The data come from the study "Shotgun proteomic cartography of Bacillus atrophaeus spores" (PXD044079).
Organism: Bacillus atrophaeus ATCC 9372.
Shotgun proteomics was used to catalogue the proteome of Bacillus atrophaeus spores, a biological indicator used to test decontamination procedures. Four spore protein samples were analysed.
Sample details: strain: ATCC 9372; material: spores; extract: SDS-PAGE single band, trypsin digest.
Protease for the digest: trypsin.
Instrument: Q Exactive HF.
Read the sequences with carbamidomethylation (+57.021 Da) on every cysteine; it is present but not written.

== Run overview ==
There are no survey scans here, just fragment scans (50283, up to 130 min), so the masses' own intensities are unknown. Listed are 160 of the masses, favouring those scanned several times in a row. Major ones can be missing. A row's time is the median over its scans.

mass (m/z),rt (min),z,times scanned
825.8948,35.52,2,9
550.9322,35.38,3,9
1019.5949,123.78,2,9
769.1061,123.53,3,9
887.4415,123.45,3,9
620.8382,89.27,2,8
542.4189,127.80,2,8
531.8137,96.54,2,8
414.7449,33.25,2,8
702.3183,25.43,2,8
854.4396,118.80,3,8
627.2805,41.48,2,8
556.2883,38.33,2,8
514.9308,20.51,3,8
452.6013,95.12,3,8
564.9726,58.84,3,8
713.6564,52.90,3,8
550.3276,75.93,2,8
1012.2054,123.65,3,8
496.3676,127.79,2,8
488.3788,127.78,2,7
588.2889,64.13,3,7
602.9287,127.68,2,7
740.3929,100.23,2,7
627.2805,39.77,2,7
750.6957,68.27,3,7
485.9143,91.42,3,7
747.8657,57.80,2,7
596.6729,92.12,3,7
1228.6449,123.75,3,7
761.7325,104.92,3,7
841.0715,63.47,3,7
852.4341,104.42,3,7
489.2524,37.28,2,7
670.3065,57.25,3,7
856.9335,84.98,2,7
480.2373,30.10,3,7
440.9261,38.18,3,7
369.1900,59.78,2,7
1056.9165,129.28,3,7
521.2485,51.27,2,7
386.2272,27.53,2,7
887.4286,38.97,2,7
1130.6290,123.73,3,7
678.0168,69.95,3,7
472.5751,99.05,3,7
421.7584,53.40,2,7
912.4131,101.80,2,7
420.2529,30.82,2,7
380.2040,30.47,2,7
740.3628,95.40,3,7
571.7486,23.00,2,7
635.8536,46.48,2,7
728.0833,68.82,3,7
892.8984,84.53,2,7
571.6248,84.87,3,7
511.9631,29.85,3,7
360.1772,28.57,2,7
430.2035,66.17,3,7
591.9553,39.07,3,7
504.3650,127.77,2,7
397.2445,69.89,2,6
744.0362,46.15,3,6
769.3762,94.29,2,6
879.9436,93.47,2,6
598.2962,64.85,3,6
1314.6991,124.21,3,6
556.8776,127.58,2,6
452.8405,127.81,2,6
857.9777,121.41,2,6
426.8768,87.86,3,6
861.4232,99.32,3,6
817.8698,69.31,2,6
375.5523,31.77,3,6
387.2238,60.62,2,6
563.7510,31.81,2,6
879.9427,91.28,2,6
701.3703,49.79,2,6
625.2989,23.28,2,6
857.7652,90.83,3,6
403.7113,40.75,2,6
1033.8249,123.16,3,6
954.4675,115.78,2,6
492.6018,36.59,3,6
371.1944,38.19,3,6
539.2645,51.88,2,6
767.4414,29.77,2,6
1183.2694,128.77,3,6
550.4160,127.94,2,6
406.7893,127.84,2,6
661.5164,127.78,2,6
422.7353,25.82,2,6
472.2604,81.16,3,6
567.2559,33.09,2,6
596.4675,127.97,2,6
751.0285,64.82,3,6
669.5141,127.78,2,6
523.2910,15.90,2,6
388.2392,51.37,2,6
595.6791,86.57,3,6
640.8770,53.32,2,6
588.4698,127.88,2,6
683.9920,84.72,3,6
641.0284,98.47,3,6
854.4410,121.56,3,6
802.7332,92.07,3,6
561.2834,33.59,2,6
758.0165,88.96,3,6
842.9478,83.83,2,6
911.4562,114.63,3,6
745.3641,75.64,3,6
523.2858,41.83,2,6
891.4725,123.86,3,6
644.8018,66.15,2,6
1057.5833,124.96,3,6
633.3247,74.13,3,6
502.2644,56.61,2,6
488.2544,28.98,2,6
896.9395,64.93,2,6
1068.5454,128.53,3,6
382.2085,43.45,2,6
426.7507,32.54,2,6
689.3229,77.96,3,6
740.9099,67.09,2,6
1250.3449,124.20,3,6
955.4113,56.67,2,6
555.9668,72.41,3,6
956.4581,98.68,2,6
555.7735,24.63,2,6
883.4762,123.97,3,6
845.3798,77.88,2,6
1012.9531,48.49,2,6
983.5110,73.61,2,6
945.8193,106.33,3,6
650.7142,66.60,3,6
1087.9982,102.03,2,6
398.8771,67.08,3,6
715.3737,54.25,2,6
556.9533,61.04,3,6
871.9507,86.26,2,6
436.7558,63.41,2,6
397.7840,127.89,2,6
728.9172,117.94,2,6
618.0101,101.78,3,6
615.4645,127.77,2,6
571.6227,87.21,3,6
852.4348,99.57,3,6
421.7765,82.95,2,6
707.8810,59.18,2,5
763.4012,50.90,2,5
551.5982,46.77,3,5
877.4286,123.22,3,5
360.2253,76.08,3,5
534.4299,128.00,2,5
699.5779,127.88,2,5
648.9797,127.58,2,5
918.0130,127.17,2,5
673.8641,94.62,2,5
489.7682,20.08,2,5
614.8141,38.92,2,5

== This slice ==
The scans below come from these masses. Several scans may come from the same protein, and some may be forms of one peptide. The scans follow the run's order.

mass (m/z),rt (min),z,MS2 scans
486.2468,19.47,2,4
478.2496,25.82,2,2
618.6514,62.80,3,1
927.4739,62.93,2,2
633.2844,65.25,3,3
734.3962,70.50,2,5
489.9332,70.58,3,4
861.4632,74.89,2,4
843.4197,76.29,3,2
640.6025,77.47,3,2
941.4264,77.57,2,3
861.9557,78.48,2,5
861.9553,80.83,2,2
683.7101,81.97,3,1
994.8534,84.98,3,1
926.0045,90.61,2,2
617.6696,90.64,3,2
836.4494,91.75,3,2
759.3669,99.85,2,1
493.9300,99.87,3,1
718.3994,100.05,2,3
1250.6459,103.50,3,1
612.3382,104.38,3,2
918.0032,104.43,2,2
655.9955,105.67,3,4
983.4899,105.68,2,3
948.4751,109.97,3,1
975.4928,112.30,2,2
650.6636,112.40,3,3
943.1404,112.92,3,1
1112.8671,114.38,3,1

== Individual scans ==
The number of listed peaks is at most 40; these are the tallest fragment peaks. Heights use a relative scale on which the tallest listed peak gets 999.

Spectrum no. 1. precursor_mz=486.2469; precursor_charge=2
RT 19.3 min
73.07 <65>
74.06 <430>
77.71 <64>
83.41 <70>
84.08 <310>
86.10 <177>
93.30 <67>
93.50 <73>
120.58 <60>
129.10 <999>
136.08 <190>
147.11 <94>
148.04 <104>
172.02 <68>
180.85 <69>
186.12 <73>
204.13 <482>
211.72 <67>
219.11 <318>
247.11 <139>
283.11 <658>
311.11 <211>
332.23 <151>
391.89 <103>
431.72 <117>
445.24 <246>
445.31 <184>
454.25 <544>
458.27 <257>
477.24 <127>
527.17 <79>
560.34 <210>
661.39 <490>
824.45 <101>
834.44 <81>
Potential peptides:
1. M(ox)YTDLKGK (0.99)
Source protein: Glucose-1-dehydrogenase (BATR1942_20675, A0ABM5M4J9)
Peak annotations: 74.06 -> Imm-T; 84.08 -> Imm-K-NH3; 86.10 -> Imm-L/I; 129.10 -> y1-H2O; 136.08 -> Imm-Y; 147.11 -> y1; 186.12 -> y2-H2O; 204.13 -> y2; 247.11 -> b2-CH4SO; 283.11 -> a2; 311.11 -> b2; 332.23 -> y3; 445.31 -> y4; 454.25 -> parent-CH4SO(2+); 477.24 -> parent-H2O(2+); 527.17 -> b4; 560.34 -> y5; 661.39 -> y6; 824.45 -> y7

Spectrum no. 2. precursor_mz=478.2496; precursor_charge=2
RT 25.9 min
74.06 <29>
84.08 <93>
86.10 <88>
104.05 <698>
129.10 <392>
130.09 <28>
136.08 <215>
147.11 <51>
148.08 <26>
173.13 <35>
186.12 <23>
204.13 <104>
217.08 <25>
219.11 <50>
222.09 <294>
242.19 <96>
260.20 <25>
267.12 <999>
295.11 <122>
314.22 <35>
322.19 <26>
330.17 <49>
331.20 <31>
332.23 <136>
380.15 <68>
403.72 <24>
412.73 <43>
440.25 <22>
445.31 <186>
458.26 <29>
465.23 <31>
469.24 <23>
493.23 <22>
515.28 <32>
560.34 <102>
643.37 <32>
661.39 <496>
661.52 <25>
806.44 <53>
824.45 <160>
Compared with scan 1, the neutral mass is about 15.99 Da lighter. The peaks in common include scan 1's y1, y2, y3, y4, y5, y6 and y7. Moved by the same mass: scan 1's b2 to 295.11.
Potential peptides:
1. MYTDLKGK (0.99)
Source protein: Glucose-1-dehydrogenase (BATR1942_20675, A0ABM5M4J9)
Peak annotations: 74.06 -> Imm-T; 84.08 -> Imm-K-NH3; 86.10 -> Imm-L/I; 104.05 -> Imm-M; 129.10 -> y1-H2O; 130.09 -> y1-NH3; 136.08 -> Imm-Y; 147.11 -> y1; 186.12 -> y2-H2O; 204.13 -> y2; 217.08 -> TD internal; 242.19 -> LK internal; 267.12 -> a2; 295.11 -> b2; 314.22 -> y3-H2O; 322.19 -> y6-H2O(2+); 330.17 -> TDL internal; 331.20 -> y6(2+); 332.23 -> y3; 380.15 -> YTD internal; 403.72 -> y7-H2O(2+); 412.73 -> y7(2+); 445.31 -> y4; 458.26 -> TDLK internal; 469.24 -> parent-H2O(2+); 493.23 -> YTDL internal; 560.34 -> y5; 643.37 -> y6-H2O; 661.39 -> y6; 806.44 -> y7-H2O; 824.45 -> y7

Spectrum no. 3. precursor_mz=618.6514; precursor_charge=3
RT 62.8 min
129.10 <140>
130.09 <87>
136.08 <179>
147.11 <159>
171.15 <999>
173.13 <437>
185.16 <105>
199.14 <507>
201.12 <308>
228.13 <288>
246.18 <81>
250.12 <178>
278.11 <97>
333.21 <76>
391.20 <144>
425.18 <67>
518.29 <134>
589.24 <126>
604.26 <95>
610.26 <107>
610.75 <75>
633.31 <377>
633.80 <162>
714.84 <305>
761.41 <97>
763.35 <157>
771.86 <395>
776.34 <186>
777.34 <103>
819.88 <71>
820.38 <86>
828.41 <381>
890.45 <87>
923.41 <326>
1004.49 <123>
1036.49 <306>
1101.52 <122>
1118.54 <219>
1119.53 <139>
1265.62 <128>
Potential peptides:
1. VVINYFNNEKDANSVK (0.99)
Source protein: Glucose-1-dehydrogenase (BATR1942_20675, A0ABM5M4J9)
Peak annotations: 129.10 -> y1-H2O; 130.09 -> y1-NH3; 136.08 -> Imm-Y; 147.11 -> y1; 171.15 -> a2; 199.14 -> b2; 228.13 -> IN internal; 246.18 -> y2; 250.12 -> NY-CO internal; 278.11 -> NY internal; 333.21 -> y3; 391.20 -> INY internal; 425.18 -> NYF internal; 518.29 -> y5; 633.31 -> y6; 714.84 -> y12(2+); 761.41 -> y7; 763.35 -> y13-NH3(2+); 771.86 -> y13(2+); 819.88 -> y14-NH3(2+); 820.38 -> y14-NH3(2+)+i; 828.41 -> y14(2+); 890.45 -> y8; 1004.49 -> y9; 1101.52 -> y10-NH3; 1118.54 -> y10; 1265.62 -> y11

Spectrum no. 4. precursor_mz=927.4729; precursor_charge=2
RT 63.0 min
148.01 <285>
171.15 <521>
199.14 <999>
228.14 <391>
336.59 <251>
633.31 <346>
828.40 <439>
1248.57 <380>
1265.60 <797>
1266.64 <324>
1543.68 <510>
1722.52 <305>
The same neutral mass as scan 3, in a different charge state and at about the same time. The peaks in common include that scan's b2, y6, y11 and y14(2+).
Potential peptides:
1. VVINYFNNEKDANSVK (0.60)
2. other (0.40)
Source protein: Glucose-1-dehydrogenase (BATR1942_20675, A0ABM5M4J9), if the peptide is right
Peak annotations: 171.15 -> a2; 199.14 -> b2; 228.14 -> IN internal; 633.31 -> y6; 828.40 -> y14(2+); 1248.57 -> y11-NH3; 1265.60 -> y11

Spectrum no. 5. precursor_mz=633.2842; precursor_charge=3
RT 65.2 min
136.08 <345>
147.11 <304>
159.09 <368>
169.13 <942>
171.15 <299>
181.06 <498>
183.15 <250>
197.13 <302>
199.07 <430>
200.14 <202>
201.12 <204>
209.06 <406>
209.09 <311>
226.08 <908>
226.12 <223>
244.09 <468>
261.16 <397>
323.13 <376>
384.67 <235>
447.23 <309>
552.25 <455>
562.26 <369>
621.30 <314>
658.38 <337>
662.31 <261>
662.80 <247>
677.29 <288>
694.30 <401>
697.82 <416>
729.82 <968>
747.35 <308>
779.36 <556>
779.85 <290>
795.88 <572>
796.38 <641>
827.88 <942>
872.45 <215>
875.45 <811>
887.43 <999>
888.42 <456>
Potential peptides:
1. ENPVASHEM(ox)PLDDWNK (0.99)
Source protein: Glucose-1-dehydrogenase (BATR1942_20675, A0ABM5M4J9)
Peak annotations: 147.11 -> y1; 159.09 -> Imm-W; 169.13 -> PV-CO internal; 197.13 -> PV internal; 226.08 -> b2-H2O; 244.09 -> b2; 261.16 -> y2; 323.13 -> b3-H2O; 447.23 -> y3; 552.25 -> y14(3+); 562.26 -> y4; 621.30 -> PVASHE internal; 677.29 -> y5; 694.30 -> y11(2+); 697.82 -> y12-CH4SO(2+); 729.82 -> y12(2+); 747.35 -> y13-CH4SO(2+); 779.36 -> y13(2+); 795.88 -> y14-CH4SO(2+); 796.38 -> y14-CH4SO(2+)+i; 827.88 -> y14(2+); 887.43 -> y7

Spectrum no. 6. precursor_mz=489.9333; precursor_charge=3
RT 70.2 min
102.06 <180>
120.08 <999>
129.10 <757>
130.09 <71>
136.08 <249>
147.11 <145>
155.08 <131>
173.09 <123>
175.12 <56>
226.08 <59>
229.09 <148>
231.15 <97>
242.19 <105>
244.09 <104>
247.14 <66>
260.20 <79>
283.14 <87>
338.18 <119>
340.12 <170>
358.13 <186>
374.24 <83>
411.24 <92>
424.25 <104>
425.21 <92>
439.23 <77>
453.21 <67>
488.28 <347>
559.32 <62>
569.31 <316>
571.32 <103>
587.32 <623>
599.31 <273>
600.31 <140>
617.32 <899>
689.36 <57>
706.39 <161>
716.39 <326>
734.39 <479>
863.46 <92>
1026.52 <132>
Potential peptides:
1. EAIKYFVENNIK (0.99)
Source protein: Glucose-1-dehydrogenase (BATR1942_20675, A0ABM5M4J9)
Peak annotations: 102.06 -> a1; 120.08 -> Imm-F; 129.10 -> y1-H2O; 130.09 -> y1-NH3; 136.08 -> Imm-Y; 147.11 -> y1; 173.09 -> a2; 226.08 -> EN-H2O internal; 229.09 -> NN internal; 242.19 -> y2-H2O; 244.09 -> EN internal; 247.14 -> FV internal; 260.20 -> y2; 340.12 -> ENN-H2O internal; 358.13 -> ENN internal; 374.24 -> y3; 424.25 -> b4-H2O; 439.23 -> KYF internal; 488.28 -> y4; 587.32 -> b5-H2O; 599.31 -> y5-H2O; 617.32 -> y5; 716.39 -> y6; 734.39 -> b6-H2O; 863.46 -> y7; 1026.52 -> y8

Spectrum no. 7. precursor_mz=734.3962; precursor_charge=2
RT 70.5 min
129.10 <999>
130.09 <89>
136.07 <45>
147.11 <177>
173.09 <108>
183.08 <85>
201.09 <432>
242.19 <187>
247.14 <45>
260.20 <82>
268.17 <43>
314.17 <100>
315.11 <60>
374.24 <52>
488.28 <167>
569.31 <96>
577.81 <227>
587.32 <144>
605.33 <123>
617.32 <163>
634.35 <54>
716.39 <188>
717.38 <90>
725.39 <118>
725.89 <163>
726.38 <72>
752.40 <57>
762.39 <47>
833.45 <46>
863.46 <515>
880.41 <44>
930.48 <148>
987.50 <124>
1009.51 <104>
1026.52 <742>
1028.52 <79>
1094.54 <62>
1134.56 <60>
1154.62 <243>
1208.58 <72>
The same neutral mass as scan 6, in a different charge state and at about the same time. Recurring here: that scan's y1, y2, y3, y4, y5, y6, y7 and y8.
Potential peptides:
1. EAIKYFVENNIK (0.99)
Source protein: Glucose-1-dehydrogenase (BATR1942_20675, A0ABM5M4J9)
Peak annotations: 129.10 -> y1-H2O; 130.09 -> y1-NH3; 136.07 -> Imm-Y; 147.11 -> y1; 173.09 -> a2; 183.08 -> b2-H2O; 201.09 -> b2; 242.19 -> y2-H2O; 247.14 -> FV internal; 260.20 -> y2; 314.17 -> b3; 374.24 -> y3; 488.28 -> y4; 577.81 -> y9(2+); 587.32 -> b5-H2O; 605.33 -> b5; 617.32 -> y5; 634.35 -> y10(2+); 716.39 -> y6; 725.39 -> parent-H2O(2+); 725.89 -> parent-H2O(2+)+i; 752.40 -> b6; 833.45 -> b7-H2O; 863.46 -> y7; 1026.52 -> y8; 1094.54 -> b9; 1154.62 -> y9; 1208.58 -> b10

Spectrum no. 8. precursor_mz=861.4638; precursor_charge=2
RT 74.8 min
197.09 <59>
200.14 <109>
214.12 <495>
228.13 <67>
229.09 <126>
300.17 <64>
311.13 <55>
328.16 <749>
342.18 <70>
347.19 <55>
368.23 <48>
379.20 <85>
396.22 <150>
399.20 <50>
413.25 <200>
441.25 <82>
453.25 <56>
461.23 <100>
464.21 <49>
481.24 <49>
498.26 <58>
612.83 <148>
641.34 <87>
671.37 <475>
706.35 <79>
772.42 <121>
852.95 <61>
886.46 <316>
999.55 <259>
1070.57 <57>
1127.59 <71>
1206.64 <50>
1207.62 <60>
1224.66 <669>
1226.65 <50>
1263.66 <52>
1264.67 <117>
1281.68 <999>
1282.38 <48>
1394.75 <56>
Potential peptides:
1. VNNIGPGAINTPINAEK (0.99)
Source protein: Glucose-1-dehydrogenase (BATR1942_20675, A0ABM5M4J9)
Peak annotations: 197.09 -> b2-NH3; 200.14 -> NI-CO internal; 214.12 -> b2; 228.13 -> NI internal; 229.09 -> NN internal; 300.17 -> a3; 311.13 -> b3-NH3; 328.16 -> b3; 342.18 -> NNI internal; 347.19 -> y3; 396.22 -> PINA internal; 399.20 -> NNIG internal; 413.25 -> a4; 441.25 -> b4; 453.25 -> PGAIN internal; 461.23 -> y4; 481.24 -> b5-NH3; 498.26 -> b5; 612.83 -> y12(2+); 641.34 -> y13(2+); 671.37 -> y6; 706.35 -> b8-NH3; 772.42 -> y7; 852.95 -> parent-NH3(2+); 886.46 -> y8; 999.55 -> y9; 1070.57 -> y10; 1127.59 -> y11; 1206.64 -> y12-H2O; 1207.62 -> y12-NH3; 1224.66 -> y12; 1263.66 -> y13-H2O; 1264.67 -> y13-NH3; 1281.68 -> y13; 1394.75 -> y14

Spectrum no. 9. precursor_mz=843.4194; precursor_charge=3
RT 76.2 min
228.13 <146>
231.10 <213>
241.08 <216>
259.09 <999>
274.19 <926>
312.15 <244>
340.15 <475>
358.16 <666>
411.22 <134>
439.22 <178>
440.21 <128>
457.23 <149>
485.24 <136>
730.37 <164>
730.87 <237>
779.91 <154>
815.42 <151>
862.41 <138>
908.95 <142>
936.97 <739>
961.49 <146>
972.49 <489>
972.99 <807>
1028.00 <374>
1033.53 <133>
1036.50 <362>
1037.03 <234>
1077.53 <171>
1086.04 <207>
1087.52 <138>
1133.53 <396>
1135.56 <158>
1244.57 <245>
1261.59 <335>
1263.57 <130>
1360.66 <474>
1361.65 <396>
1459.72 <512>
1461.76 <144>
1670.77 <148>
Potential peptides:
1. EEVVQAGGEAVVVQGDVTKEDDVR (0.99)
Source protein: Glucose-1-dehydrogenase (BATR1942_20675, A0ABM5M4J9)
Peak annotations: 228.13 -> VQ internal; 231.10 -> a2; 241.08 -> b2-H2O; 259.09 -> b2; 274.19 -> y2; 340.15 -> b3-H2O; 358.16 -> b3; 439.22 -> b4-H2O; 457.23 -> b4; 730.37 -> y13(2+); 730.87 -> y13(2+)+i; 779.91 -> y14(2+); 815.42 -> y15(2+); 862.41 -> y7; 936.97 -> y18(2+); 961.49 -> y8; 972.49 -> y19(2+); 972.99 -> y19(2+)+i; 1028.00 -> y20-NH3(2+); 1036.50 -> y20(2+); 1077.53 -> y21-NH3(2+); 1086.04 -> y21(2+); 1133.53 -> y10; 1244.57 -> y11-NH3; 1261.59 -> y11; 1360.66 -> y12; 1459.72 -> y13

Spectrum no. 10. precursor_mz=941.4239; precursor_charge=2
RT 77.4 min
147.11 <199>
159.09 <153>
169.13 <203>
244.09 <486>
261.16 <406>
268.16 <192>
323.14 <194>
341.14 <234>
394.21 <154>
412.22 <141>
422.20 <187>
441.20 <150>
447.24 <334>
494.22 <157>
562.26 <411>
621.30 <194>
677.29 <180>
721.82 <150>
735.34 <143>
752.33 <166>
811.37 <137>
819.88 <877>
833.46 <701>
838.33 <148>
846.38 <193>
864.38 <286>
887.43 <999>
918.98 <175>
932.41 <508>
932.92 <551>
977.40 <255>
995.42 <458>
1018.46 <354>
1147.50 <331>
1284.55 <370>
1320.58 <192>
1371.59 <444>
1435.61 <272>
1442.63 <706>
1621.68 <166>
Relative to scan 5, this peptide measures about 16.00 Da lighter. Shared peaks include scan 5's b2, y1, y2, y3, y4, y5 and y7. Shifted by that mass, divided by the ion's charge: that scan's y12(2+) to 721.82, y14(2+) to 819.88.
Potential peptides:
1. ENPVASHEMPLDDWNK (0.99)
Source protein: Glucose-1-dehydrogenase (BATR1942_20675, A0ABM5M4J9)
Peak annotations: 147.11 -> y1; 159.09 -> Imm-W; 244.09 -> b2; 261.16 -> y2; 268.16 -> PVA internal; 323.14 -> b3-H2O; 341.14 -> b3; 422.20 -> b4-H2O; 441.20 -> PLDD internal; 447.24 -> y3; 494.22 -> b5-NH3; 562.26 -> y4; 621.30 -> PVASHE internal; 677.29 -> y5; 721.82 -> y12(2+); 735.34 -> b7; 811.37 -> y14-NH3(2+); 819.88 -> y14(2+); 864.38 -> b8; 887.43 -> y7; 932.41 -> parent-H2O(2+); 977.40 -> b9-H2O; 995.42 -> b9; 1018.46 -> y8; 1147.50 -> y9; 1284.55 -> y10; 1320.58 -> b12; 1371.59 -> y11; 1435.61 -> b13; 1442.63 -> y12; 1621.68 -> b14

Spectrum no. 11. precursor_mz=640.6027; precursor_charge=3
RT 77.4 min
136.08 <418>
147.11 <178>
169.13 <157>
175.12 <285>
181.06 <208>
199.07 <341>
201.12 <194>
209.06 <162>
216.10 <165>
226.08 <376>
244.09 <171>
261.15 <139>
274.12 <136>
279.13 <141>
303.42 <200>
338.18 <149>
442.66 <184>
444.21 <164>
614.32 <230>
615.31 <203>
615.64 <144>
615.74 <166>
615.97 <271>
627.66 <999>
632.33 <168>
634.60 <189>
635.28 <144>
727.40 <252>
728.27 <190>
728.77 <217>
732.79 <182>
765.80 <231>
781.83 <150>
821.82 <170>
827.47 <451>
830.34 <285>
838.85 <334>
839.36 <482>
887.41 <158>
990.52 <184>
Potential peptides:
1. ENPVASHEMPLDDWNK with a potassium ion in place of a proton (+37.956 Da) (unlocalised) (0.35)
2. other (0.65)
Source protein: Glucose-1-dehydrogenase (BATR1942_20675, A0ABM5M4J9), if the peptide is right
Peak annotations: 147.11 -> y1; 216.10 -> a2; 226.08 -> b2-H2O; 244.09 -> b2; 261.15 -> y2; 442.66 -> b8-H2O(2+); 444.21 -> y7(2+); 634.60 -> parent-H2O(3+); 728.27 -> b13-H2O(2+); 728.77 -> b13-NH3(2+); 781.83 -> y13-NH3(2+); 821.82 -> b14-NH3(2+); 838.85 -> y14(2+); 839.36 -> y14(2+)+i; 887.41 -> y7

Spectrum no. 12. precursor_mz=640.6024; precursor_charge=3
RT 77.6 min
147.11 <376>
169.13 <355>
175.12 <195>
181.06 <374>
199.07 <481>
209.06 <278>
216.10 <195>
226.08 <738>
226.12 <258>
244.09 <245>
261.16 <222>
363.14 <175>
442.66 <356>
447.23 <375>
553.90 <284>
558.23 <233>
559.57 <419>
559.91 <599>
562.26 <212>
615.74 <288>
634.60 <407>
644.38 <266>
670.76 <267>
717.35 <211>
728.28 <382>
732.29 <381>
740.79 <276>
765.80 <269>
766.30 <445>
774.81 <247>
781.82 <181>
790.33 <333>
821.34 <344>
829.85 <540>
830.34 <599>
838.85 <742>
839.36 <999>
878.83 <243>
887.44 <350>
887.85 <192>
Compared with scan 10, the neutral mass is about 37.95 Da heavier. Recurring here: that scan's b2, y1, y2, y3 and y4. Shifted by that mass, divided by the ion's charge: that scan's y12(2+) to 740.79, y14(2+) to 838.85.
Potential peptides:
1. ENPVASHEMPLDDWNK with a calcium ion in place of two protons (+37.947 Da) (unlocalised) (0.90)
Source protein: Glucose-1-dehydrogenase (BATR1942_20675, A0ABM5M4J9)
Peak annotations: 147.11 -> y1; 216.10 -> a2; 226.08 -> b2-H2O; 244.09 -> b2; 261.16 -> y2; 442.66 -> b8-H2O(2+); 447.23 -> y3; 559.57 -> y14(3+); 559.91 -> y14(3+)+i; 562.26 -> y4; 634.60 -> parent-H2O(3+); 670.76 -> b12-H2O(2+); 728.28 -> b13-H2O(2+); 732.29 -> y12-NH3(2+); 740.79 -> y12(2+); 781.82 -> y13-NH3(2+); 790.33 -> y13(2+); 829.85 -> y14-H2O(2+); 830.34 -> y14-NH3(2+); 838.85 -> y14(2+); 839.36 -> y14(2+)+i; 878.83 -> b15-NH3(2+)

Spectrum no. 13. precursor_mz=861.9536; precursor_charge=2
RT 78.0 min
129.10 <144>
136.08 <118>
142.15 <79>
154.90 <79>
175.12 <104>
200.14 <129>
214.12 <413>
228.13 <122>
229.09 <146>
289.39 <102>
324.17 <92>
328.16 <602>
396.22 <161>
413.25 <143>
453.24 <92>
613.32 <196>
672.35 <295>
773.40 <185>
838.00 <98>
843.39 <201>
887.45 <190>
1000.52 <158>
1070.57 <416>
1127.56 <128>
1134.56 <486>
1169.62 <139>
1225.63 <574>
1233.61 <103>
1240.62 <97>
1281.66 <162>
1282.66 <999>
Compared with scan 8, this peptide measures about 0.98 Da heavier. The peaks in common include that scan's b2 and b3. Shifted by that mass: that scan's y6 to 672.35, y7 to 773.40, y8 to 887.45, y9 to 1000.52, y12 to 1225.63.
Potential peptides:
1. VNNIGPGAINTPIN(deam)AEK (0.85)
2. other (0.15)
Source protein: Glucose-1-dehydrogenase (BATR1942_20675, A0ABM5M4J9)
Peak annotations: 129.10 -> y1-H2O; 200.14 -> NI-CO internal; 214.12 -> b2; 228.13 -> NI internal; 229.09 -> NN internal; 328.16 -> b3; 453.24 -> PGAIN internal; 613.32 -> y12(2+); 672.35 -> y6; 773.40 -> y7; 887.45 -> y8; 1000.52 -> y9; 1225.63 -> y12; 1282.66 -> y13

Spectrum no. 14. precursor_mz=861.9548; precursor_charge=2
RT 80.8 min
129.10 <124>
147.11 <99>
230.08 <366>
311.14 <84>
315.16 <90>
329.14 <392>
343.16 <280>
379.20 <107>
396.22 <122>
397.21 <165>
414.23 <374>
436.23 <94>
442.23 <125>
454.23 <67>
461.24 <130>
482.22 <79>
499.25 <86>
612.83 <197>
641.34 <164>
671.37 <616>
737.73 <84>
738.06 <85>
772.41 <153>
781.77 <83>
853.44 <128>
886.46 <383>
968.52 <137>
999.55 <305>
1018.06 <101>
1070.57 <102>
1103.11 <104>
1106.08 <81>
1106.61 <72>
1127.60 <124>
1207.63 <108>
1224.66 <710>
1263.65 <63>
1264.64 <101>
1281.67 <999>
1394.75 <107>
Relative to scan 8, this peptide measures about 0.98 Da heavier. Recurring here: scan 8's y9, y10, y11, y12, y12(2+), y13, y13(2+) and y14. Moved by the same mass: scan 8's b3 to 329.14, b4 to 442.23, b5 to 499.25.
Potential peptides:
1. VN(deam)NIGPGAINTPINAEK (0.85)
2. VNN(deam)IGPGAINTPINAEK (0.10)
Too few site-determining ions to place the modification firmly.
Source protein: Glucose-1-dehydrogenase (BATR1942_20675, A0ABM5M4J9)
Peak annotations for the first candidate: 129.10 -> y1-H2O; 147.11 -> y1; 230.08 -> N(deam)N internal; 311.14 -> b3-H2O; 329.14 -> b3; 343.16 -> N(deam)NI internal; 396.22 -> PINA internal; 414.23 -> a4; 442.23 -> b4; 461.24 -> y4; 482.22 -> b5-NH3; 499.25 -> b5; 612.83 -> y12(2+); 641.34 -> y13(2+); 671.37 -> y6; 772.41 -> y7; 853.44 -> parent-NH3(2+); 886.46 -> y8; 999.55 -> y9; 1070.57 -> y10; 1127.60 -> y11; 1207.63 -> y12-NH3; 1224.66 -> y12; 1263.65 -> y13-H2O; 1264.64 -> y13-NH3; 1281.67 -> y13; 1394.75 -> y14

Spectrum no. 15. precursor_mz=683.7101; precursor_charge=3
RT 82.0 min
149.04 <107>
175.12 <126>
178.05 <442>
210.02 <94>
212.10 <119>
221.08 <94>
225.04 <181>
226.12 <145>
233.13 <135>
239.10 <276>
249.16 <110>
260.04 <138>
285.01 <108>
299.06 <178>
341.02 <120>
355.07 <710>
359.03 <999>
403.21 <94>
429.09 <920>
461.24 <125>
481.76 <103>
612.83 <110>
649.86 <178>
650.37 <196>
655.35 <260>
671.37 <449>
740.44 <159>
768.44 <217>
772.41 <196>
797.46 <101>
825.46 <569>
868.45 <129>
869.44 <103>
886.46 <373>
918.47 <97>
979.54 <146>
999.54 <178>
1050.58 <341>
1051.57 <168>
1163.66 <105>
Potential peptides:
1. GIRVNN(deam)IGPGAINTPINAEK (0.50)
2. GIRVN(deam)NIGPGAINTPINAEK (0.35)
3. other (0.15)
Too few site-determining ions to place the modification firmly.
Source protein: Glucose-1-dehydrogenase (BATR1942_20675, A0ABM5M4J9)
Peak annotations for the first candidate: 212.10 -> GPG internal; 226.12 -> PGA internal; 461.24 -> y4; 481.76 -> b10-NH3(2+); 612.83 -> y12(2+); 655.35 -> b6; 671.37 -> y6; 740.44 -> a7; 768.44 -> b7; 772.41 -> y7; 797.46 -> a8; 825.46 -> b8; 868.45 -> y8-H2O; 869.44 -> y8-NH3; 886.46 -> y8; 979.54 -> b10; 999.54 -> y9; 1050.58 -> b11; 1163.66 -> b12

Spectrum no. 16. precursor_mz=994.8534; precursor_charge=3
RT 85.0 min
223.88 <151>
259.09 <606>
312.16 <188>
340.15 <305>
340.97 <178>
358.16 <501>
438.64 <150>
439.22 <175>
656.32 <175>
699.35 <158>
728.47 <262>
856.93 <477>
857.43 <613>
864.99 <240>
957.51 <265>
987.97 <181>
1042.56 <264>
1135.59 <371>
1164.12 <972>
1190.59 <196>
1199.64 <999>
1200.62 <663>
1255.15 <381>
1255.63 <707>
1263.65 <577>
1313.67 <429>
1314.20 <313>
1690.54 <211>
Relative to scan 9, the neutral mass is about 454.30 Da heavier. Recurring here: that scan's b2 and b3. Shifted by that mass, divided by the ion's charge: that scan's y13(2+) to 957.51 (y17(2+) here), y15(2+) to 1042.56 (y19(2+) here), y18(2+) to 1164.12 (y22(2+) here), y19(2+) to 1199.64 (y23(2+) here), y20(2+) to 1263.65 (y24(2+) here).
Potential peptides:
1. EEVVQAGGEAVVVQGDVTKEDDVRNIVK (0.90)
Source protein: Glucose-1-dehydrogenase (BATR1942_20675, A0ABM5M4J9)
Peak annotations: 259.09 -> b2; 340.15 -> b3-H2O; 358.16 -> b3; 439.22 -> b4-H2O; 656.32 -> b6; 728.47 -> y6; 957.51 -> y17(2+); 1042.56 -> y19(2+); 1135.59 -> y21(2+); 1164.12 -> y22(2+); 1199.64 -> y23(2+); 1255.15 -> y24-NH3(2+); 1255.63 -> b24(2+); 1263.65 -> y24(2+)

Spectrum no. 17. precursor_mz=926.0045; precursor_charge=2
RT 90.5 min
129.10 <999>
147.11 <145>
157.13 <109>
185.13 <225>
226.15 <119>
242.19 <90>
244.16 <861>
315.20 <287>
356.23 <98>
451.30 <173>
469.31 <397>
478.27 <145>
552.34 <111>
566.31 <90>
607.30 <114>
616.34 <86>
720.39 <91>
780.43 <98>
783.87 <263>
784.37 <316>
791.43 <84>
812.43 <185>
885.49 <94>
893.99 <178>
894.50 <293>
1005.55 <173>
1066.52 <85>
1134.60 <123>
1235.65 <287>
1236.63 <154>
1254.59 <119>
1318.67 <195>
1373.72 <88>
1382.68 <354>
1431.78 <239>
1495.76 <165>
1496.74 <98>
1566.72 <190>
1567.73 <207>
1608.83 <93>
Potential peptides:
1. GGIKLM(ox)TETLALEYAPK (0.99)
Source protein: Glucose-1-dehydrogenase (BATR1942_20675, A0ABM5M4J9)
Peak annotations: 129.10 -> y1-H2O; 147.11 -> y1; 157.13 -> LA-CO internal; 185.13 -> LA internal; 226.15 -> y2-H2O; 242.19 -> IK internal; 244.16 -> y2; 315.20 -> y3; 356.23 -> b4; 451.30 -> b5-H2O; 469.31 -> b5; 478.27 -> y4; 566.31 -> b11(2+); 607.30 -> y5; 616.34 -> b6; 720.39 -> y6; 780.43 -> y14-CH4SO(2+); 791.43 -> y7; 812.43 -> y14(2+); 893.99 -> parent-CH4SO(2+); 894.50 -> parent-CH4SO(2+)+i; 1005.55 -> y9; 1134.60 -> y10; 1235.65 -> y11; 1318.67 -> y12-CH4SO; 1373.72 -> b13; 1382.68 -> y12; 1495.76 -> y13

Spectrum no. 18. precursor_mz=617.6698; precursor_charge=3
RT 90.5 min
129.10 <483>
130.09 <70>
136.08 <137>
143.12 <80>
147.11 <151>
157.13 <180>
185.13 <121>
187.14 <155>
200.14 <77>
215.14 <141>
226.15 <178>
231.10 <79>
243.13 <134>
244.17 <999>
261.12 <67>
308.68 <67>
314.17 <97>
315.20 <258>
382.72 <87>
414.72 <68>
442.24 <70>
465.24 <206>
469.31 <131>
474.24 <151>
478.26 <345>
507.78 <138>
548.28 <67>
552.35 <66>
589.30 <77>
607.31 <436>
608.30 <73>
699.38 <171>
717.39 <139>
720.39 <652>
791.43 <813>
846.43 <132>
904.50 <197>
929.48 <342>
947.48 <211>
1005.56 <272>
Same neutral mass as scan 17, in a different charge state and at about the same time. Recurring here: scan 17's y1, y2, y3, y4, y5, y6, y7 and y9.
Potential peptides:
1. GGIKLM(ox)TETLALEYAPK (0.99)
Source protein: Glucose-1-dehydrogenase (BATR1942_20675, A0ABM5M4J9)
Peak annotations: 129.10 -> y1-H2O; 130.09 -> y1-NH3; 136.08 -> Imm-Y; 147.11 -> y1; 157.13 -> LA-CO internal; 185.13 -> LA internal; 187.14 -> TL-CO internal; 200.14 -> a3; 215.14 -> TL internal; 226.15 -> b5-H2O(2+); 231.10 -> TE internal; 243.13 -> LE internal; 244.17 -> y2; 261.12 -> LM(ox) internal; 308.68 -> b6(2+); 314.17 -> ALE internal; 315.20 -> y3; 414.72 -> b8-H2O(2+); 465.24 -> b9-H2O(2+); 469.31 -> b5; 474.24 -> b9(2+); 478.26 -> y4; 552.35 -> b6-CH4SO; 589.30 -> y5-H2O; 607.31 -> y5; 699.38 -> b7-H2O; 717.39 -> b7; 720.39 -> y6; 791.43 -> y7; 846.43 -> b8; 904.50 -> y8; 929.48 -> b9-H2O; 947.48 -> b9; 1005.56 -> y9

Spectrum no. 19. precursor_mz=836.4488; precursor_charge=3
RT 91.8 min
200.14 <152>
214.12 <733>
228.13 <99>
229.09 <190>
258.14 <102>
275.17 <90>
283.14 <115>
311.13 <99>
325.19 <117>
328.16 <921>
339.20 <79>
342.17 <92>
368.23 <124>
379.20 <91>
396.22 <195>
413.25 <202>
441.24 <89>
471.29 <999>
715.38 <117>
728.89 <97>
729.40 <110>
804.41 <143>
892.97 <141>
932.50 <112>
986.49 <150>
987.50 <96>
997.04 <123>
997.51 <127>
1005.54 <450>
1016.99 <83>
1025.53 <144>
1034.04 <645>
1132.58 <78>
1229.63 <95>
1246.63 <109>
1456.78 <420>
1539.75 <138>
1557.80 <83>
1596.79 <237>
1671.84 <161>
Compared with scan 8, this peptide measures about 785.41 Da heavier. Recurring here: scan 8's b2, b3 and b4. Moved by the same mass: that scan's y3 to 1132.58 (y10 here), y4 to 1246.63 (y11 here), y6 to 1456.78 (y13 here), y7 to 1557.80 (y14 here), y8 to 1671.84 (y15 here).
Potential peptides:
1. VNNIGPGAINTPINAEKFADPVQK (0.99)
Source protein: Glucose-1-dehydrogenase (BATR1942_20675, A0ABM5M4J9)
Peak annotations: 200.14 -> NI-CO internal; 214.12 -> b2; 228.13 -> NI internal; 229.09 -> NN internal; 258.14 -> y2-NH3; 275.17 -> y2; 283.14 -> GPGA internal; 311.13 -> b3-NH3; 325.19 -> PIN internal; 328.16 -> b3; 339.20 -> PGAI internal; 342.17 -> NNI internal; 396.22 -> PINA internal; 413.25 -> a4; 441.24 -> b4; 471.29 -> y4; 728.89 -> y13(2+); 729.40 -> y13(2+)+i; 804.41 -> y7; 892.97 -> y16(2+); 932.50 -> y8; 997.04 -> y19-NH3(2+); 1005.54 -> y19(2+); 1025.53 -> y20-NH3(2+); 1034.04 -> y20(2+); 1132.58 -> y10; 1229.63 -> y11-NH3; 1246.63 -> y11; 1456.78 -> y13; 1557.80 -> y14; 1671.84 -> y15

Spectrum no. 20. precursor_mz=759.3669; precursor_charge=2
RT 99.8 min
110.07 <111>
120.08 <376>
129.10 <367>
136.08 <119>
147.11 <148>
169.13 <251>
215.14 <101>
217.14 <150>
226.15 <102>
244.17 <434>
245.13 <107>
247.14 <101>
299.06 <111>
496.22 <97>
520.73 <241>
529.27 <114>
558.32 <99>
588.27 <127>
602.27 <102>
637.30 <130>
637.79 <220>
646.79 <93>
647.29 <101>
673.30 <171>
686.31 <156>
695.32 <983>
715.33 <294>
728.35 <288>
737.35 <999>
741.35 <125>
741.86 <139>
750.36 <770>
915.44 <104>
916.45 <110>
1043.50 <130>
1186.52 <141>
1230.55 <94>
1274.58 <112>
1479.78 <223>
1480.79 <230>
Potential peptides:
1. LMTETLALEYAPK and a calcium ion in place of two protons (+37.947 Da), position not fixed by the fragments (0.40)
2. other (0.60)
Source protein: Glucose-1-dehydrogenase (BATR1942_20675, A0ABM5M4J9), if the peptide is right
Peak annotations: 129.10 -> y1-H2O; 136.08 -> Imm-Y; 147.11 -> y1; 217.14 -> a2; 226.15 -> y2-H2O; 244.17 -> y2; 245.13 -> b2; 637.30 -> y11(2+); 750.36 -> parent-H2O(2+); 1043.50 -> y9

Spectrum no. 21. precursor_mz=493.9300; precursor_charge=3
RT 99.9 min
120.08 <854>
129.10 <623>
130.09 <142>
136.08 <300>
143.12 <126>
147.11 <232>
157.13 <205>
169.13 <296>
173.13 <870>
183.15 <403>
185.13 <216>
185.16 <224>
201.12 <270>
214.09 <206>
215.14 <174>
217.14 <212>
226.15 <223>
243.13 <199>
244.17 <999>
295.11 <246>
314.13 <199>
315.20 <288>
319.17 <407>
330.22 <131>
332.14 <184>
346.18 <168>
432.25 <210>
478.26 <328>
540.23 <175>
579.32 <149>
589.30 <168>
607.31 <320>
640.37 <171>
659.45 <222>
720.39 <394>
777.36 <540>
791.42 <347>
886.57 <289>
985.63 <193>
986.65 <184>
Compared with scan 18, this peptide measures about 371.22 Da lighter. Shared peaks include that scan's y1, y2, y3, y4, y5 and y6. Moved by the same mass: scan 18's b7 to 346.18 (b3 here).
Potential peptides:
1. LMTETLALEYAPK (0.99)
Source protein: Glucose-1-dehydrogenase (BATR1942_20675, A0ABM5M4J9)
Peak annotations: 129.10 -> y1-H2O; 130.09 -> y1-NH3; 136.08 -> Imm-Y; 147.11 -> y1; 217.14 -> a2; 226.15 -> y2-H2O; 244.17 -> y2; 314.13 -> TET-H2O internal; 315.20 -> y3; 332.14 -> TET internal; 346.18 -> b3; 478.26 -> y4; 589.30 -> y5-H2O; 607.31 -> y5; 720.39 -> y6

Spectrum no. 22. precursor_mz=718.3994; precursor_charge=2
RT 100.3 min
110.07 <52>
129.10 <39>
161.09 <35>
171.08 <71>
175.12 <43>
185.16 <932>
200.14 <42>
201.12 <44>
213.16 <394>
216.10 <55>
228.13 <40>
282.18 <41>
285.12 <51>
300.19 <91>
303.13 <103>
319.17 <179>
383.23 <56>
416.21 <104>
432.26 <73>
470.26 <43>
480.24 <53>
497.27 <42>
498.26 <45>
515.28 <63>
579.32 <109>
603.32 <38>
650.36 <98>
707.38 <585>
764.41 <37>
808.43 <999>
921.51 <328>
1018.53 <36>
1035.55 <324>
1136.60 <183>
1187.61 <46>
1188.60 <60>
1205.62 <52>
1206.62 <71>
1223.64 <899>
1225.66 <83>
Potential peptides:
1. VISTNLTGAFLGSR (0.99)
Source protein: Glucose-1-dehydrogenase (BATR1942_20675, A0ABM5M4J9)
Peak annotations: 175.12 -> y1; 185.16 -> a2; 200.14 -> NL-CO internal; 201.12 -> IS internal; 213.16 -> b2; 216.10 -> TN internal; 228.13 -> NL internal; 282.18 -> b3-H2O; 285.12 -> STN-H2O internal; 300.19 -> b3; 303.13 -> STN internal; 319.17 -> y3; 383.23 -> b4-H2O; 416.21 -> ISTN internal; 432.26 -> y4; 497.27 -> b5-H2O; 498.26 -> b5-NH3; 515.28 -> b5; 579.32 -> y5; 603.32 -> y12-H2O(2+); 650.36 -> y6; 707.38 -> y7; 808.43 -> y8; 921.51 -> y9; 1018.53 -> y10-NH3; 1035.55 -> y10; 1136.60 -> y11; 1205.62 -> y12-H2O; 1206.62 -> y12-NH3; 1223.64 -> y12

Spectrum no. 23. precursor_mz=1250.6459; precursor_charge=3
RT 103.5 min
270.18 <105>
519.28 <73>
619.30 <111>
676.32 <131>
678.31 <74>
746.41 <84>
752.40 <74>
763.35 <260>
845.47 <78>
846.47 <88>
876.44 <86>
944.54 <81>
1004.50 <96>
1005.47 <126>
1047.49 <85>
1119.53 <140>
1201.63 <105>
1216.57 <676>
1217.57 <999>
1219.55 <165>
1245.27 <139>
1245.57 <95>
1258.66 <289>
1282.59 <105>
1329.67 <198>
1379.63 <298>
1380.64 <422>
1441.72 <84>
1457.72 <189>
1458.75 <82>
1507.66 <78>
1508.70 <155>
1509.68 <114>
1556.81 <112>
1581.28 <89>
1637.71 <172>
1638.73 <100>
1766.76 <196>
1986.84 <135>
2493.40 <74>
Potential peptides:
1. VVINYFNNEKDANSVKEEVVQAGGEAVVVQGDVTK picked at isotope +1 (0.35)
2. VVINYFNNEKDANSVKEEVVQ(deam)AGGEAVVVQGDVTK (0.10)
3. other (0.55)
The 1 Da shift has two readings: isotope or deamidation.
Source protein: Glucose-1-dehydrogenase (BATR1942_20675, A0ABM5M4J9), if the peptide is right
Peak annotations for the first candidate: 519.28 -> y5; 746.41 -> y7; 845.47 -> y8; 846.47 -> y8+i; 944.54 -> y9; 1047.49 -> b18(2+); 1201.63 -> y12; 1258.66 -> y13; 1441.72 -> y28-NH3(2+); 1556.81 -> y16

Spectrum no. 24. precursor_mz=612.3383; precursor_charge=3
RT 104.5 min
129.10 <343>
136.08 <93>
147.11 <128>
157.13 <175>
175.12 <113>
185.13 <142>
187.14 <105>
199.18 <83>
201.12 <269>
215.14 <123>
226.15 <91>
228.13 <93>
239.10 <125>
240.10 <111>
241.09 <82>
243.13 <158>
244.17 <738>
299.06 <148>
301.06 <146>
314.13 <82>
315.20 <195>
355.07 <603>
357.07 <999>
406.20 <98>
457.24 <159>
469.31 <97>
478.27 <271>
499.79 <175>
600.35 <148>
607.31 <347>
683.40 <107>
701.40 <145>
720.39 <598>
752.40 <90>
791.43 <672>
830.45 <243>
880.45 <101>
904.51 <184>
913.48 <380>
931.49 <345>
Against scan 18, this peptide measures about 15.99 Da lighter. The peaks in common include scan 18's y1, y2, y3, y4, y5, y6, y7 and y8. Shifted by that mass: that scan's b7 to 701.40, b8 to 830.45, b9 to 931.49.
Potential peptides:
1. GGIKLMTETLALEYAPK (0.99)
Source protein: Glucose-1-dehydrogenase (BATR1942_20675, A0ABM5M4J9)
Peak annotations: 129.10 -> y1-H2O; 136.08 -> Imm-Y; 147.11 -> y1; 157.13 -> LA-CO internal; 185.13 -> LA internal; 187.14 -> TL-CO internal; 215.14 -> TL internal; 226.15 -> b5-H2O(2+); 228.13 -> b3; 243.13 -> LE internal; 244.17 -> y2; 315.20 -> y3; 406.20 -> LEY internal; 457.24 -> b9-H2O(2+); 469.31 -> b5; 478.27 -> y4; 600.35 -> b6; 607.31 -> y5; 683.40 -> b7-H2O; 701.40 -> b7; 720.39 -> y6; 752.40 -> b14-NH3(2+); 791.43 -> y7; 830.45 -> b8; 904.51 -> y8; 913.48 -> b9-H2O; 931.49 -> b9

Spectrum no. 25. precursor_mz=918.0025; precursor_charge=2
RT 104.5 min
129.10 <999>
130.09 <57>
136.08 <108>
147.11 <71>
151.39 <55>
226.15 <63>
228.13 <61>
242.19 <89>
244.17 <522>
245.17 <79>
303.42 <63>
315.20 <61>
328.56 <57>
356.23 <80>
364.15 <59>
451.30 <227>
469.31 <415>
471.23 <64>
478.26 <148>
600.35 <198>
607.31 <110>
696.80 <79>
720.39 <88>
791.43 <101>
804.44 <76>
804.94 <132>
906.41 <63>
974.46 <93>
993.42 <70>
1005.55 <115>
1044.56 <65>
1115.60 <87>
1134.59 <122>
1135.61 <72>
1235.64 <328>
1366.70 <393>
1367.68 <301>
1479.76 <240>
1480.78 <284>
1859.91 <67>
Same neutral mass as scan 24, at another charge and at about the same time. Shared peaks include that scan's b6, y1, y2, y3, y4, y5, y6 and y7.
Potential peptides:
1. GGIKLMTETLALEYAPK (0.99)
Source protein: Glucose-1-dehydrogenase (BATR1942_20675, A0ABM5M4J9)
Peak annotations: 129.10 -> y1-H2O; 130.09 -> y1-NH3; 136.08 -> Imm-Y; 147.11 -> y1; 226.15 -> y2-H2O; 228.13 -> b3; 242.19 -> IK internal; 244.17 -> y2; 315.20 -> y3; 356.23 -> b4; 364.15 -> EYA internal; 451.30 -> b5-H2O; 469.31 -> b5; 478.26 -> y4; 600.35 -> b6; 607.31 -> y5; 720.39 -> y6; 791.43 -> y7; 804.44 -> y14(2+); 1005.55 -> y9; 1044.56 -> b10; 1115.60 -> b11; 1134.59 -> y10; 1235.64 -> y11; 1366.70 -> y12; 1479.76 -> y13

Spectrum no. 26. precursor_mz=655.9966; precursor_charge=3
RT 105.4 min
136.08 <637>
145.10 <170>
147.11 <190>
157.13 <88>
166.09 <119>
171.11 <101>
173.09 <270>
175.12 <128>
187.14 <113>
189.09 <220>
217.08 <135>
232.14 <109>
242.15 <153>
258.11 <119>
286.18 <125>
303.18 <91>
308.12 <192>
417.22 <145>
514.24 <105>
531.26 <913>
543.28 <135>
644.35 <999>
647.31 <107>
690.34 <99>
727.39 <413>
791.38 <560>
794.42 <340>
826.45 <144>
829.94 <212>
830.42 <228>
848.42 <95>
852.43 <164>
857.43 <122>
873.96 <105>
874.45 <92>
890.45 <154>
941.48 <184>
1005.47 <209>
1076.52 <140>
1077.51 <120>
Potential peptides:
1. TAIQEFGTLDVM(ox)INNAGR (0.99)
Source protein: Glucose-1-dehydrogenase (BATR1942_20675, A0ABM5M4J9)
Peak annotations: 145.10 -> a2; 173.09 -> b2; 175.12 -> y1; 232.14 -> y2; 242.15 -> IQ internal; 258.11 -> QE internal; 286.18 -> b3; 303.18 -> y3; 417.22 -> y4; 514.24 -> y5-NH3; 531.26 -> y5; 543.28 -> b5; 644.35 -> y6; 690.34 -> b6; 727.39 -> y7-CH4SO; 791.38 -> y7; 826.45 -> y8-CH4SO; 848.42 -> b8; 890.45 -> y8; 941.48 -> y9-CH4SO; 1005.47 -> y9; 1076.52 -> b10

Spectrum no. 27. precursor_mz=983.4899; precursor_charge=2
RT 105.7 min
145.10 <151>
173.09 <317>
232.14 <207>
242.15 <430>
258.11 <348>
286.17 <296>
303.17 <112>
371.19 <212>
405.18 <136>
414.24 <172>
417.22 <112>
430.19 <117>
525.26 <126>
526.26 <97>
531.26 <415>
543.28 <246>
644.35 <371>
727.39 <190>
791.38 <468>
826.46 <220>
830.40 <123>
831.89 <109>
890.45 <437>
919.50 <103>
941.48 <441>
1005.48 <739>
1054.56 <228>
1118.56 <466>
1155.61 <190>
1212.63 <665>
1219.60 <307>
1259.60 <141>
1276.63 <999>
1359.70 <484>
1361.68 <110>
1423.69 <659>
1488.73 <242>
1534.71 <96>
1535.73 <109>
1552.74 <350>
Same neutral mass as scan 26, in a different charge state and at about the same time. Shared peaks include scan 26's y2, y3, y4, y5, y6, y7, y8 and y9.
Potential peptides:
1. TAIQEFGTLDVM(ox)INNAGR (0.99)
Source protein: Glucose-1-dehydrogenase (BATR1942_20675, A0ABM5M4J9)
Peak annotations: 145.10 -> a2; 173.09 -> b2; 232.14 -> y2; 242.15 -> IQ internal; 258.11 -> QE internal; 286.17 -> b3; 303.17 -> y3; 371.19 -> IQE internal; 405.18 -> QEF internal; 414.24 -> b4; 417.22 -> y4; 525.26 -> b5-H2O; 526.26 -> b5-NH3; 531.26 -> y5; 543.28 -> b5; 644.35 -> y6; 727.39 -> y7-CH4SO; 791.38 -> y7; 826.46 -> y8-CH4SO; 830.40 -> b8-H2O; 831.89 -> y15-H2O(2+); 890.45 -> y8; 941.48 -> y9-CH4SO; 1005.48 -> y9; 1054.56 -> y10-CH4SO; 1118.56 -> y10; 1155.61 -> y11-CH4SO; 1212.63 -> y12-CH4SO; 1219.60 -> y11; 1259.60 -> y12-NH3; 1276.63 -> y12; 1359.70 -> y13-CH4SO; 1423.69 -> y13; 1488.73 -> y14-CH4SO; 1534.71 -> y14-H2O; 1535.73 -> y14-NH3; 1552.74 -> y14

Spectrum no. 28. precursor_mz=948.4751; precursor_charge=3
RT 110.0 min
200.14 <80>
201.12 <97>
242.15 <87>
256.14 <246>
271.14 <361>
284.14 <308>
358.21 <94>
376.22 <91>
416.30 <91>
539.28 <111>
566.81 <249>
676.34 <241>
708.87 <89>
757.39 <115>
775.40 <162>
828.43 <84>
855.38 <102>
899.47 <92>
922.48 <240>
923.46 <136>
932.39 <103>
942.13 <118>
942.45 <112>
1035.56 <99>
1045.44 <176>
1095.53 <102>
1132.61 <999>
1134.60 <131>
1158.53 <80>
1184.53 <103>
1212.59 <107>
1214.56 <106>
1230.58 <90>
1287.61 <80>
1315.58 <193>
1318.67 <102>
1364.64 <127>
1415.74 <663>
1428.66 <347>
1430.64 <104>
Potential peptides:
1. GNVINM(ox)SSVHEMIPWPLFVHYAASK (0.90)
2. GNVINMSSVHEM(ox)IPWPLFVHYAASK (0.05)
Too few site-determining ions to place the modification firmly.
Source protein: Glucose-1-dehydrogenase (BATR1942_20675, A0ABM5M4J9)
Peak annotations for the first candidate: 256.14 -> PW-CO internal; 271.14 -> b3; 284.14 -> PW internal; 358.21 -> y4-H2O; 376.22 -> y4; 539.28 -> y5; 566.81 -> y10(2+); 676.34 -> y6; 757.39 -> y7-H2O; 775.40 -> y7; 922.48 -> y8; 1035.56 -> y9; 1132.61 -> y10; 1184.53 -> b11; 1230.58 -> y21(2+); 1315.58 -> b12; 1318.67 -> y11; 1415.74 -> y12; 1428.66 -> b13

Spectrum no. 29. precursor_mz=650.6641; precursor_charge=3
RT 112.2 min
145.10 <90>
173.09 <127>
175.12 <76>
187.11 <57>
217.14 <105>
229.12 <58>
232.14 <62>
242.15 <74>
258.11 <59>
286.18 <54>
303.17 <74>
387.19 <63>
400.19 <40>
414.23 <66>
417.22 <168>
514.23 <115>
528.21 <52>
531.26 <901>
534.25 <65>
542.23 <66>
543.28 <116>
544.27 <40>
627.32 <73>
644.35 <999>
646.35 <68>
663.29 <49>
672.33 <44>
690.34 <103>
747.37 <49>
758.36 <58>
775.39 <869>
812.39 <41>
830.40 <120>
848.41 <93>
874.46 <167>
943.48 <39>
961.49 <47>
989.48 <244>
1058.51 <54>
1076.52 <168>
Relative to scan 27, this peptide measures about 15.99 Da lighter. The peaks in common include that scan's b3, b4, b5, y2, y3, y4, y5 and y6. Shifted by that mass: scan 27's y7 to 775.39, y8 to 874.46, y9 to 989.48.
Potential peptides:
1. TAIQEFGTLDVMINNAGR (0.99)
Source protein: Glucose-1-dehydrogenase (BATR1942_20675, A0ABM5M4J9)
Peak annotations: 145.10 -> a2; 173.09 -> b2; 175.12 -> y1; 229.12 -> LD internal; 232.14 -> y2; 242.15 -> IQ internal; 258.11 -> QE internal; 286.18 -> b3; 303.17 -> y3; 387.19 -> GTLD internal; 400.19 -> y4-NH3; 414.23 -> b4; 417.22 -> y4; 514.23 -> y5-NH3; 531.26 -> y5; 543.28 -> b5; 627.32 -> y6-NH3; 644.35 -> y6; 672.33 -> b6-H2O; 690.34 -> b6; 747.37 -> b7; 758.36 -> y7-NH3; 775.39 -> y7; 830.40 -> b8-H2O; 848.41 -> b8; 874.46 -> y8; 989.48 -> y9; 1058.51 -> b10-H2O; 1076.52 -> b10

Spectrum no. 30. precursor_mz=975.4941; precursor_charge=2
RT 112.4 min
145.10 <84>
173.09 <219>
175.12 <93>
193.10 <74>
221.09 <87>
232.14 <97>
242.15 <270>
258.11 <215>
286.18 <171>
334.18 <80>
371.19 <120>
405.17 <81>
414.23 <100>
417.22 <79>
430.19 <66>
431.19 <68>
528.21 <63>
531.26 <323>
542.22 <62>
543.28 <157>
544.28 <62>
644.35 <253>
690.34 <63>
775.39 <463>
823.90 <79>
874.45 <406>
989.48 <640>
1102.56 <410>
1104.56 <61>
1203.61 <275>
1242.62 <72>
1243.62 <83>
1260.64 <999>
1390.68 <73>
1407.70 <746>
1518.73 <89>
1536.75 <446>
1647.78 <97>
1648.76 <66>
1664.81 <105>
The same neutral mass as scan 29, at another charge and at about the same time. Shared peaks include scan 29's y1, y2, y4, y5, y6, y7, y8 and y9.
Potential peptides:
1. TAIQEFGTLDVMINNAGR (0.99)
Source protein: Glucose-1-dehydrogenase (BATR1942_20675, A0ABM5M4J9)
Peak annotations: 145.10 -> a2; 173.09 -> b2; 175.12 -> y1; 232.14 -> y2; 242.15 -> IQ internal; 258.11 -> QE internal; 286.18 -> b3; 371.19 -> IQE internal; 405.17 -> QEF internal; 414.23 -> b4; 417.22 -> y4; 531.26 -> y5; 543.28 -> b5; 644.35 -> y6; 690.34 -> b6; 775.39 -> y7; 823.90 -> y15-H2O(2+); 874.45 -> y8; 989.48 -> y9; 1102.56 -> y10; 1203.61 -> y11; 1242.62 -> y12-H2O; 1243.62 -> y12-H2O+i; 1260.64 -> y12; 1390.68 -> y13-NH3; 1407.70 -> y13; 1518.73 -> y14-H2O; 1536.75 -> y14; 1664.81 -> y15

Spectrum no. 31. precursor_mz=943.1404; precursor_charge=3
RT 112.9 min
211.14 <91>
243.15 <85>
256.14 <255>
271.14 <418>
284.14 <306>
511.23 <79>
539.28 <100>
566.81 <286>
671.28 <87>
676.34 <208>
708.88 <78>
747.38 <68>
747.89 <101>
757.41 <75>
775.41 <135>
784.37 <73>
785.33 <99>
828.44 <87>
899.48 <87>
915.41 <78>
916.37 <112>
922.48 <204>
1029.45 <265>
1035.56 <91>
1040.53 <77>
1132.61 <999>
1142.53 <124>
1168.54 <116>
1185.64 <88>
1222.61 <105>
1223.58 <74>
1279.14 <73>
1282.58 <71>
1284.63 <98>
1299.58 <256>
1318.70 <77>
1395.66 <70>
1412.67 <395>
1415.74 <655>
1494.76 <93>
Compared with scan 28, the neutral mass is about 16.00 Da lighter. Recurring here: that scan's y6, y7, y8, y9, y10, y10(2+), y11 and y12. Shifted by that mass: scan 28's b11 to 1168.54, b12 to 1299.58, b13 to 1412.67.
Potential peptides:
1. GNVINMSSVHEMIPWPLFVHYAASK (0.99)
Source protein: Glucose-1-dehydrogenase (BATR1942_20675, A0ABM5M4J9)
Peak annotations: 211.14 -> IP internal; 243.15 -> a3; 256.14 -> PW-CO internal; 271.14 -> b3; 284.14 -> PW internal; 511.23 -> HEMI internal; 539.28 -> y5; 566.81 -> y10(2+); 676.34 -> y6; 757.41 -> y7-H2O; 775.41 -> y7; 922.48 -> y8; 1035.56 -> y9; 1132.61 -> y10; 1168.54 -> b11; 1222.61 -> y21(2+); 1279.14 -> y22(2+); 1299.58 -> b12; 1318.70 -> y11; 1412.67 -> b13; 1415.74 -> y12

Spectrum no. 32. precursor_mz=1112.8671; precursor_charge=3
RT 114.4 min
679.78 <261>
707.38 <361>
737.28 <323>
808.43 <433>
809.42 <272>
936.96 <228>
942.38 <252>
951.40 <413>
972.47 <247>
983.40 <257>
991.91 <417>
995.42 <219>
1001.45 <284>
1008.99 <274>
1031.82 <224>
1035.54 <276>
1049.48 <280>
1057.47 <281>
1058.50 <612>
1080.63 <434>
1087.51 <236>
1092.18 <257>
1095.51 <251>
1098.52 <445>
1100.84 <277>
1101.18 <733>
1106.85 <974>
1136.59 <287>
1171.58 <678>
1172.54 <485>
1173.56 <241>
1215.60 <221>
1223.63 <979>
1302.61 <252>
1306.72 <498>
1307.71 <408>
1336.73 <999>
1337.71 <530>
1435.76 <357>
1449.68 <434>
Potential peptides:
1. ENPVASHEMPLDDWNKVISTNLTGAFLGSR and a potassium ion in place of a proton (+37.956 Da), position not fixed by the fragments (0.40)
2. other (0.60)
Source protein: Glucose-1-dehydrogenase (BATR1942_20675, A0ABM5M4J9), if the peptide is right
Peak annotations: 707.38 -> y7; 737.28 -> b13(2+); 808.43 -> y8; 942.38 -> b16-H2O(2+); 951.40 -> b16(2+); 991.91 -> b17-H2O(2+); 995.42 -> b9; 1008.99 -> y18(2+); 1031.82 -> y28(3+); 1035.54 -> y10; 1057.47 -> b18(2+); 1106.85 -> parent-H2O(3+); 1136.59 -> y11; 1171.58 -> y21(2+); 1223.63 -> y12; 1336.73 -> y13; 1435.76 -> y14

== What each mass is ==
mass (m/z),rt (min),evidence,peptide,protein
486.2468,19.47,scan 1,M(ox)YTDLKGK,Glucose-1-dehydrogenase (A0ABM5M4J9)
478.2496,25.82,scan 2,MYTDLKGK,Glucose-1-dehydrogenase (A0ABM5M4J9)
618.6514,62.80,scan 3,VVINYFNNEKDANSVK,Glucose-1-dehydrogenase (A0ABM5M4J9)
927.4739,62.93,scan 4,VVINYFNNEKDANSVK (uncertain),"Glucose-1-dehydrogenase (A0ABM5M4J9), if the peptide is right"
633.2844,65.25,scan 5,ENPVASHEM(ox)PLDDWNK,Glucose-1-dehydrogenase (A0ABM5M4J9)
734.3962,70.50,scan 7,EAIKYFVENNIK,Glucose-1-dehydrogenase (A0ABM5M4J9)
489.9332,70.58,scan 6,EAIKYFVENNIK,Glucose-1-dehydrogenase (A0ABM5M4J9)
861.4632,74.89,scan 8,VNNIGPGAINTPINAEK,Glucose-1-dehydrogenase (A0ABM5M4J9)
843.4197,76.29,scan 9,EEVVQAGGEAVVVQGDVTKEDDVR,Glucose-1-dehydrogenase (A0ABM5M4J9)
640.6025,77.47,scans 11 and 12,ENPVASHEMPLDDWNK with a calcium ion in place of two protons (+37.947 Da); the site is not settled,Glucose-1-dehydrogenase (A0ABM5M4J9)
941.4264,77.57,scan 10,ENPVASHEMPLDDWNK,Glucose-1-dehydrogenase (A0ABM5M4J9)
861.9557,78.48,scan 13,VNNIGPGAINTPIN(deam)AEK,Glucose-1-dehydrogenase (A0ABM5M4J9)
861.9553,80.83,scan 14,VN(deam)NIGPGAINTPINAEK (site uncertain),Glucose-1-dehydrogenase (A0ABM5M4J9)
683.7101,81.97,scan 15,GIRVNN(deam)IGPGAINTPINAEK (site uncertain),Glucose-1-dehydrogenase (A0ABM5M4J9)
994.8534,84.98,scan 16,EEVVQAGGEAVVVQGDVTKEDDVRNIVK,Glucose-1-dehydrogenase (A0ABM5M4J9)
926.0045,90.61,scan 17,GGIKLM(ox)TETLALEYAPK,Glucose-1-dehydrogenase (A0ABM5M4J9)
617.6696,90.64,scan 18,GGIKLM(ox)TETLALEYAPK,Glucose-1-dehydrogenase (A0ABM5M4J9)
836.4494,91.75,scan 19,VNNIGPGAINTPINAEKFADPVQK,Glucose-1-dehydrogenase (A0ABM5M4J9)
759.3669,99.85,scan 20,LMTETLALEYAPK with a calcium ion in place of two protons (+37.947 Da) (unlocalised) (only a guess),"Glucose-1-dehydrogenase (A0ABM5M4J9), if the peptide is right"
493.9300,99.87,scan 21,LMTETLALEYAPK,Glucose-1-dehydrogenase (A0ABM5M4J9)
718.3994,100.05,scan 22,VISTNLTGAFLGSR,Glucose-1-dehydrogenase (A0ABM5M4J9)
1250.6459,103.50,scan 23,VVINYFNNEKDANSVKEEVVQAGGEAVVVQGDVTK picked at isotope +1 (only a guess),"Glucose-1-dehydrogenase (A0ABM5M4J9), if the peptide is right"
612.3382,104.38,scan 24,GGIKLMTETLALEYAPK,Glucose-1-dehydrogenase (A0ABM5M4J9)
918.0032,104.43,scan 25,GGIKLMTETLALEYAPK,Glucose-1-dehydrogenase (A0ABM5M4J9)
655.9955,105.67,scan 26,TAIQEFGTLDVM(ox)INNAGR,Glucose-1-dehydrogenase (A0ABM5M4J9)
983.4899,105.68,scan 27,TAIQEFGTLDVM(ox)INNAGR,Glucose-1-dehydrogenase (A0ABM5M4J9)
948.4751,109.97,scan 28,GNVINM(ox)SSVHEMIPWPLFVHYAASK (site uncertain),Glucose-1-dehydrogenase (A0ABM5M4J9)
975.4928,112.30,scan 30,TAIQEFGTLDVMINNAGR,Glucose-1-dehydrogenase (A0ABM5M4J9)
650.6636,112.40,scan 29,TAIQEFGTLDVMINNAGR,Glucose-1-dehydrogenase (A0ABM5M4J9)
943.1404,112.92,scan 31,GNVINMSSVHEMIPWPLFVHYAASK,Glucose-1-dehydrogenase (A0ABM5M4J9)
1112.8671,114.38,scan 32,"ENPVASHEMPLDDWNKVISTNLTGAFLGSR and a potassium ion in place of a proton (+37.956 Da), position not fixed by the fragments (only a guess)","Glucose-1-dehydrogenase (A0ABM5M4J9), if the peptide is right"

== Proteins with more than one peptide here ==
- Scans 1, 2, 3, 5, 6, 7, 8, 9, 10, 12, 13, 14, 15, 16, 17, 18, 19, 21, 22, 24, 25, 26, 27, 28, 29, 30 and 31: 14 peptides of Glucose-1-dehydrogenase (BATR1942_20675, A0ABM5M4J9). These scans cover residues 1-8 and 34-206 of its 261 residues. Scans 4, 11, 20, 23 and 32 may belong here too.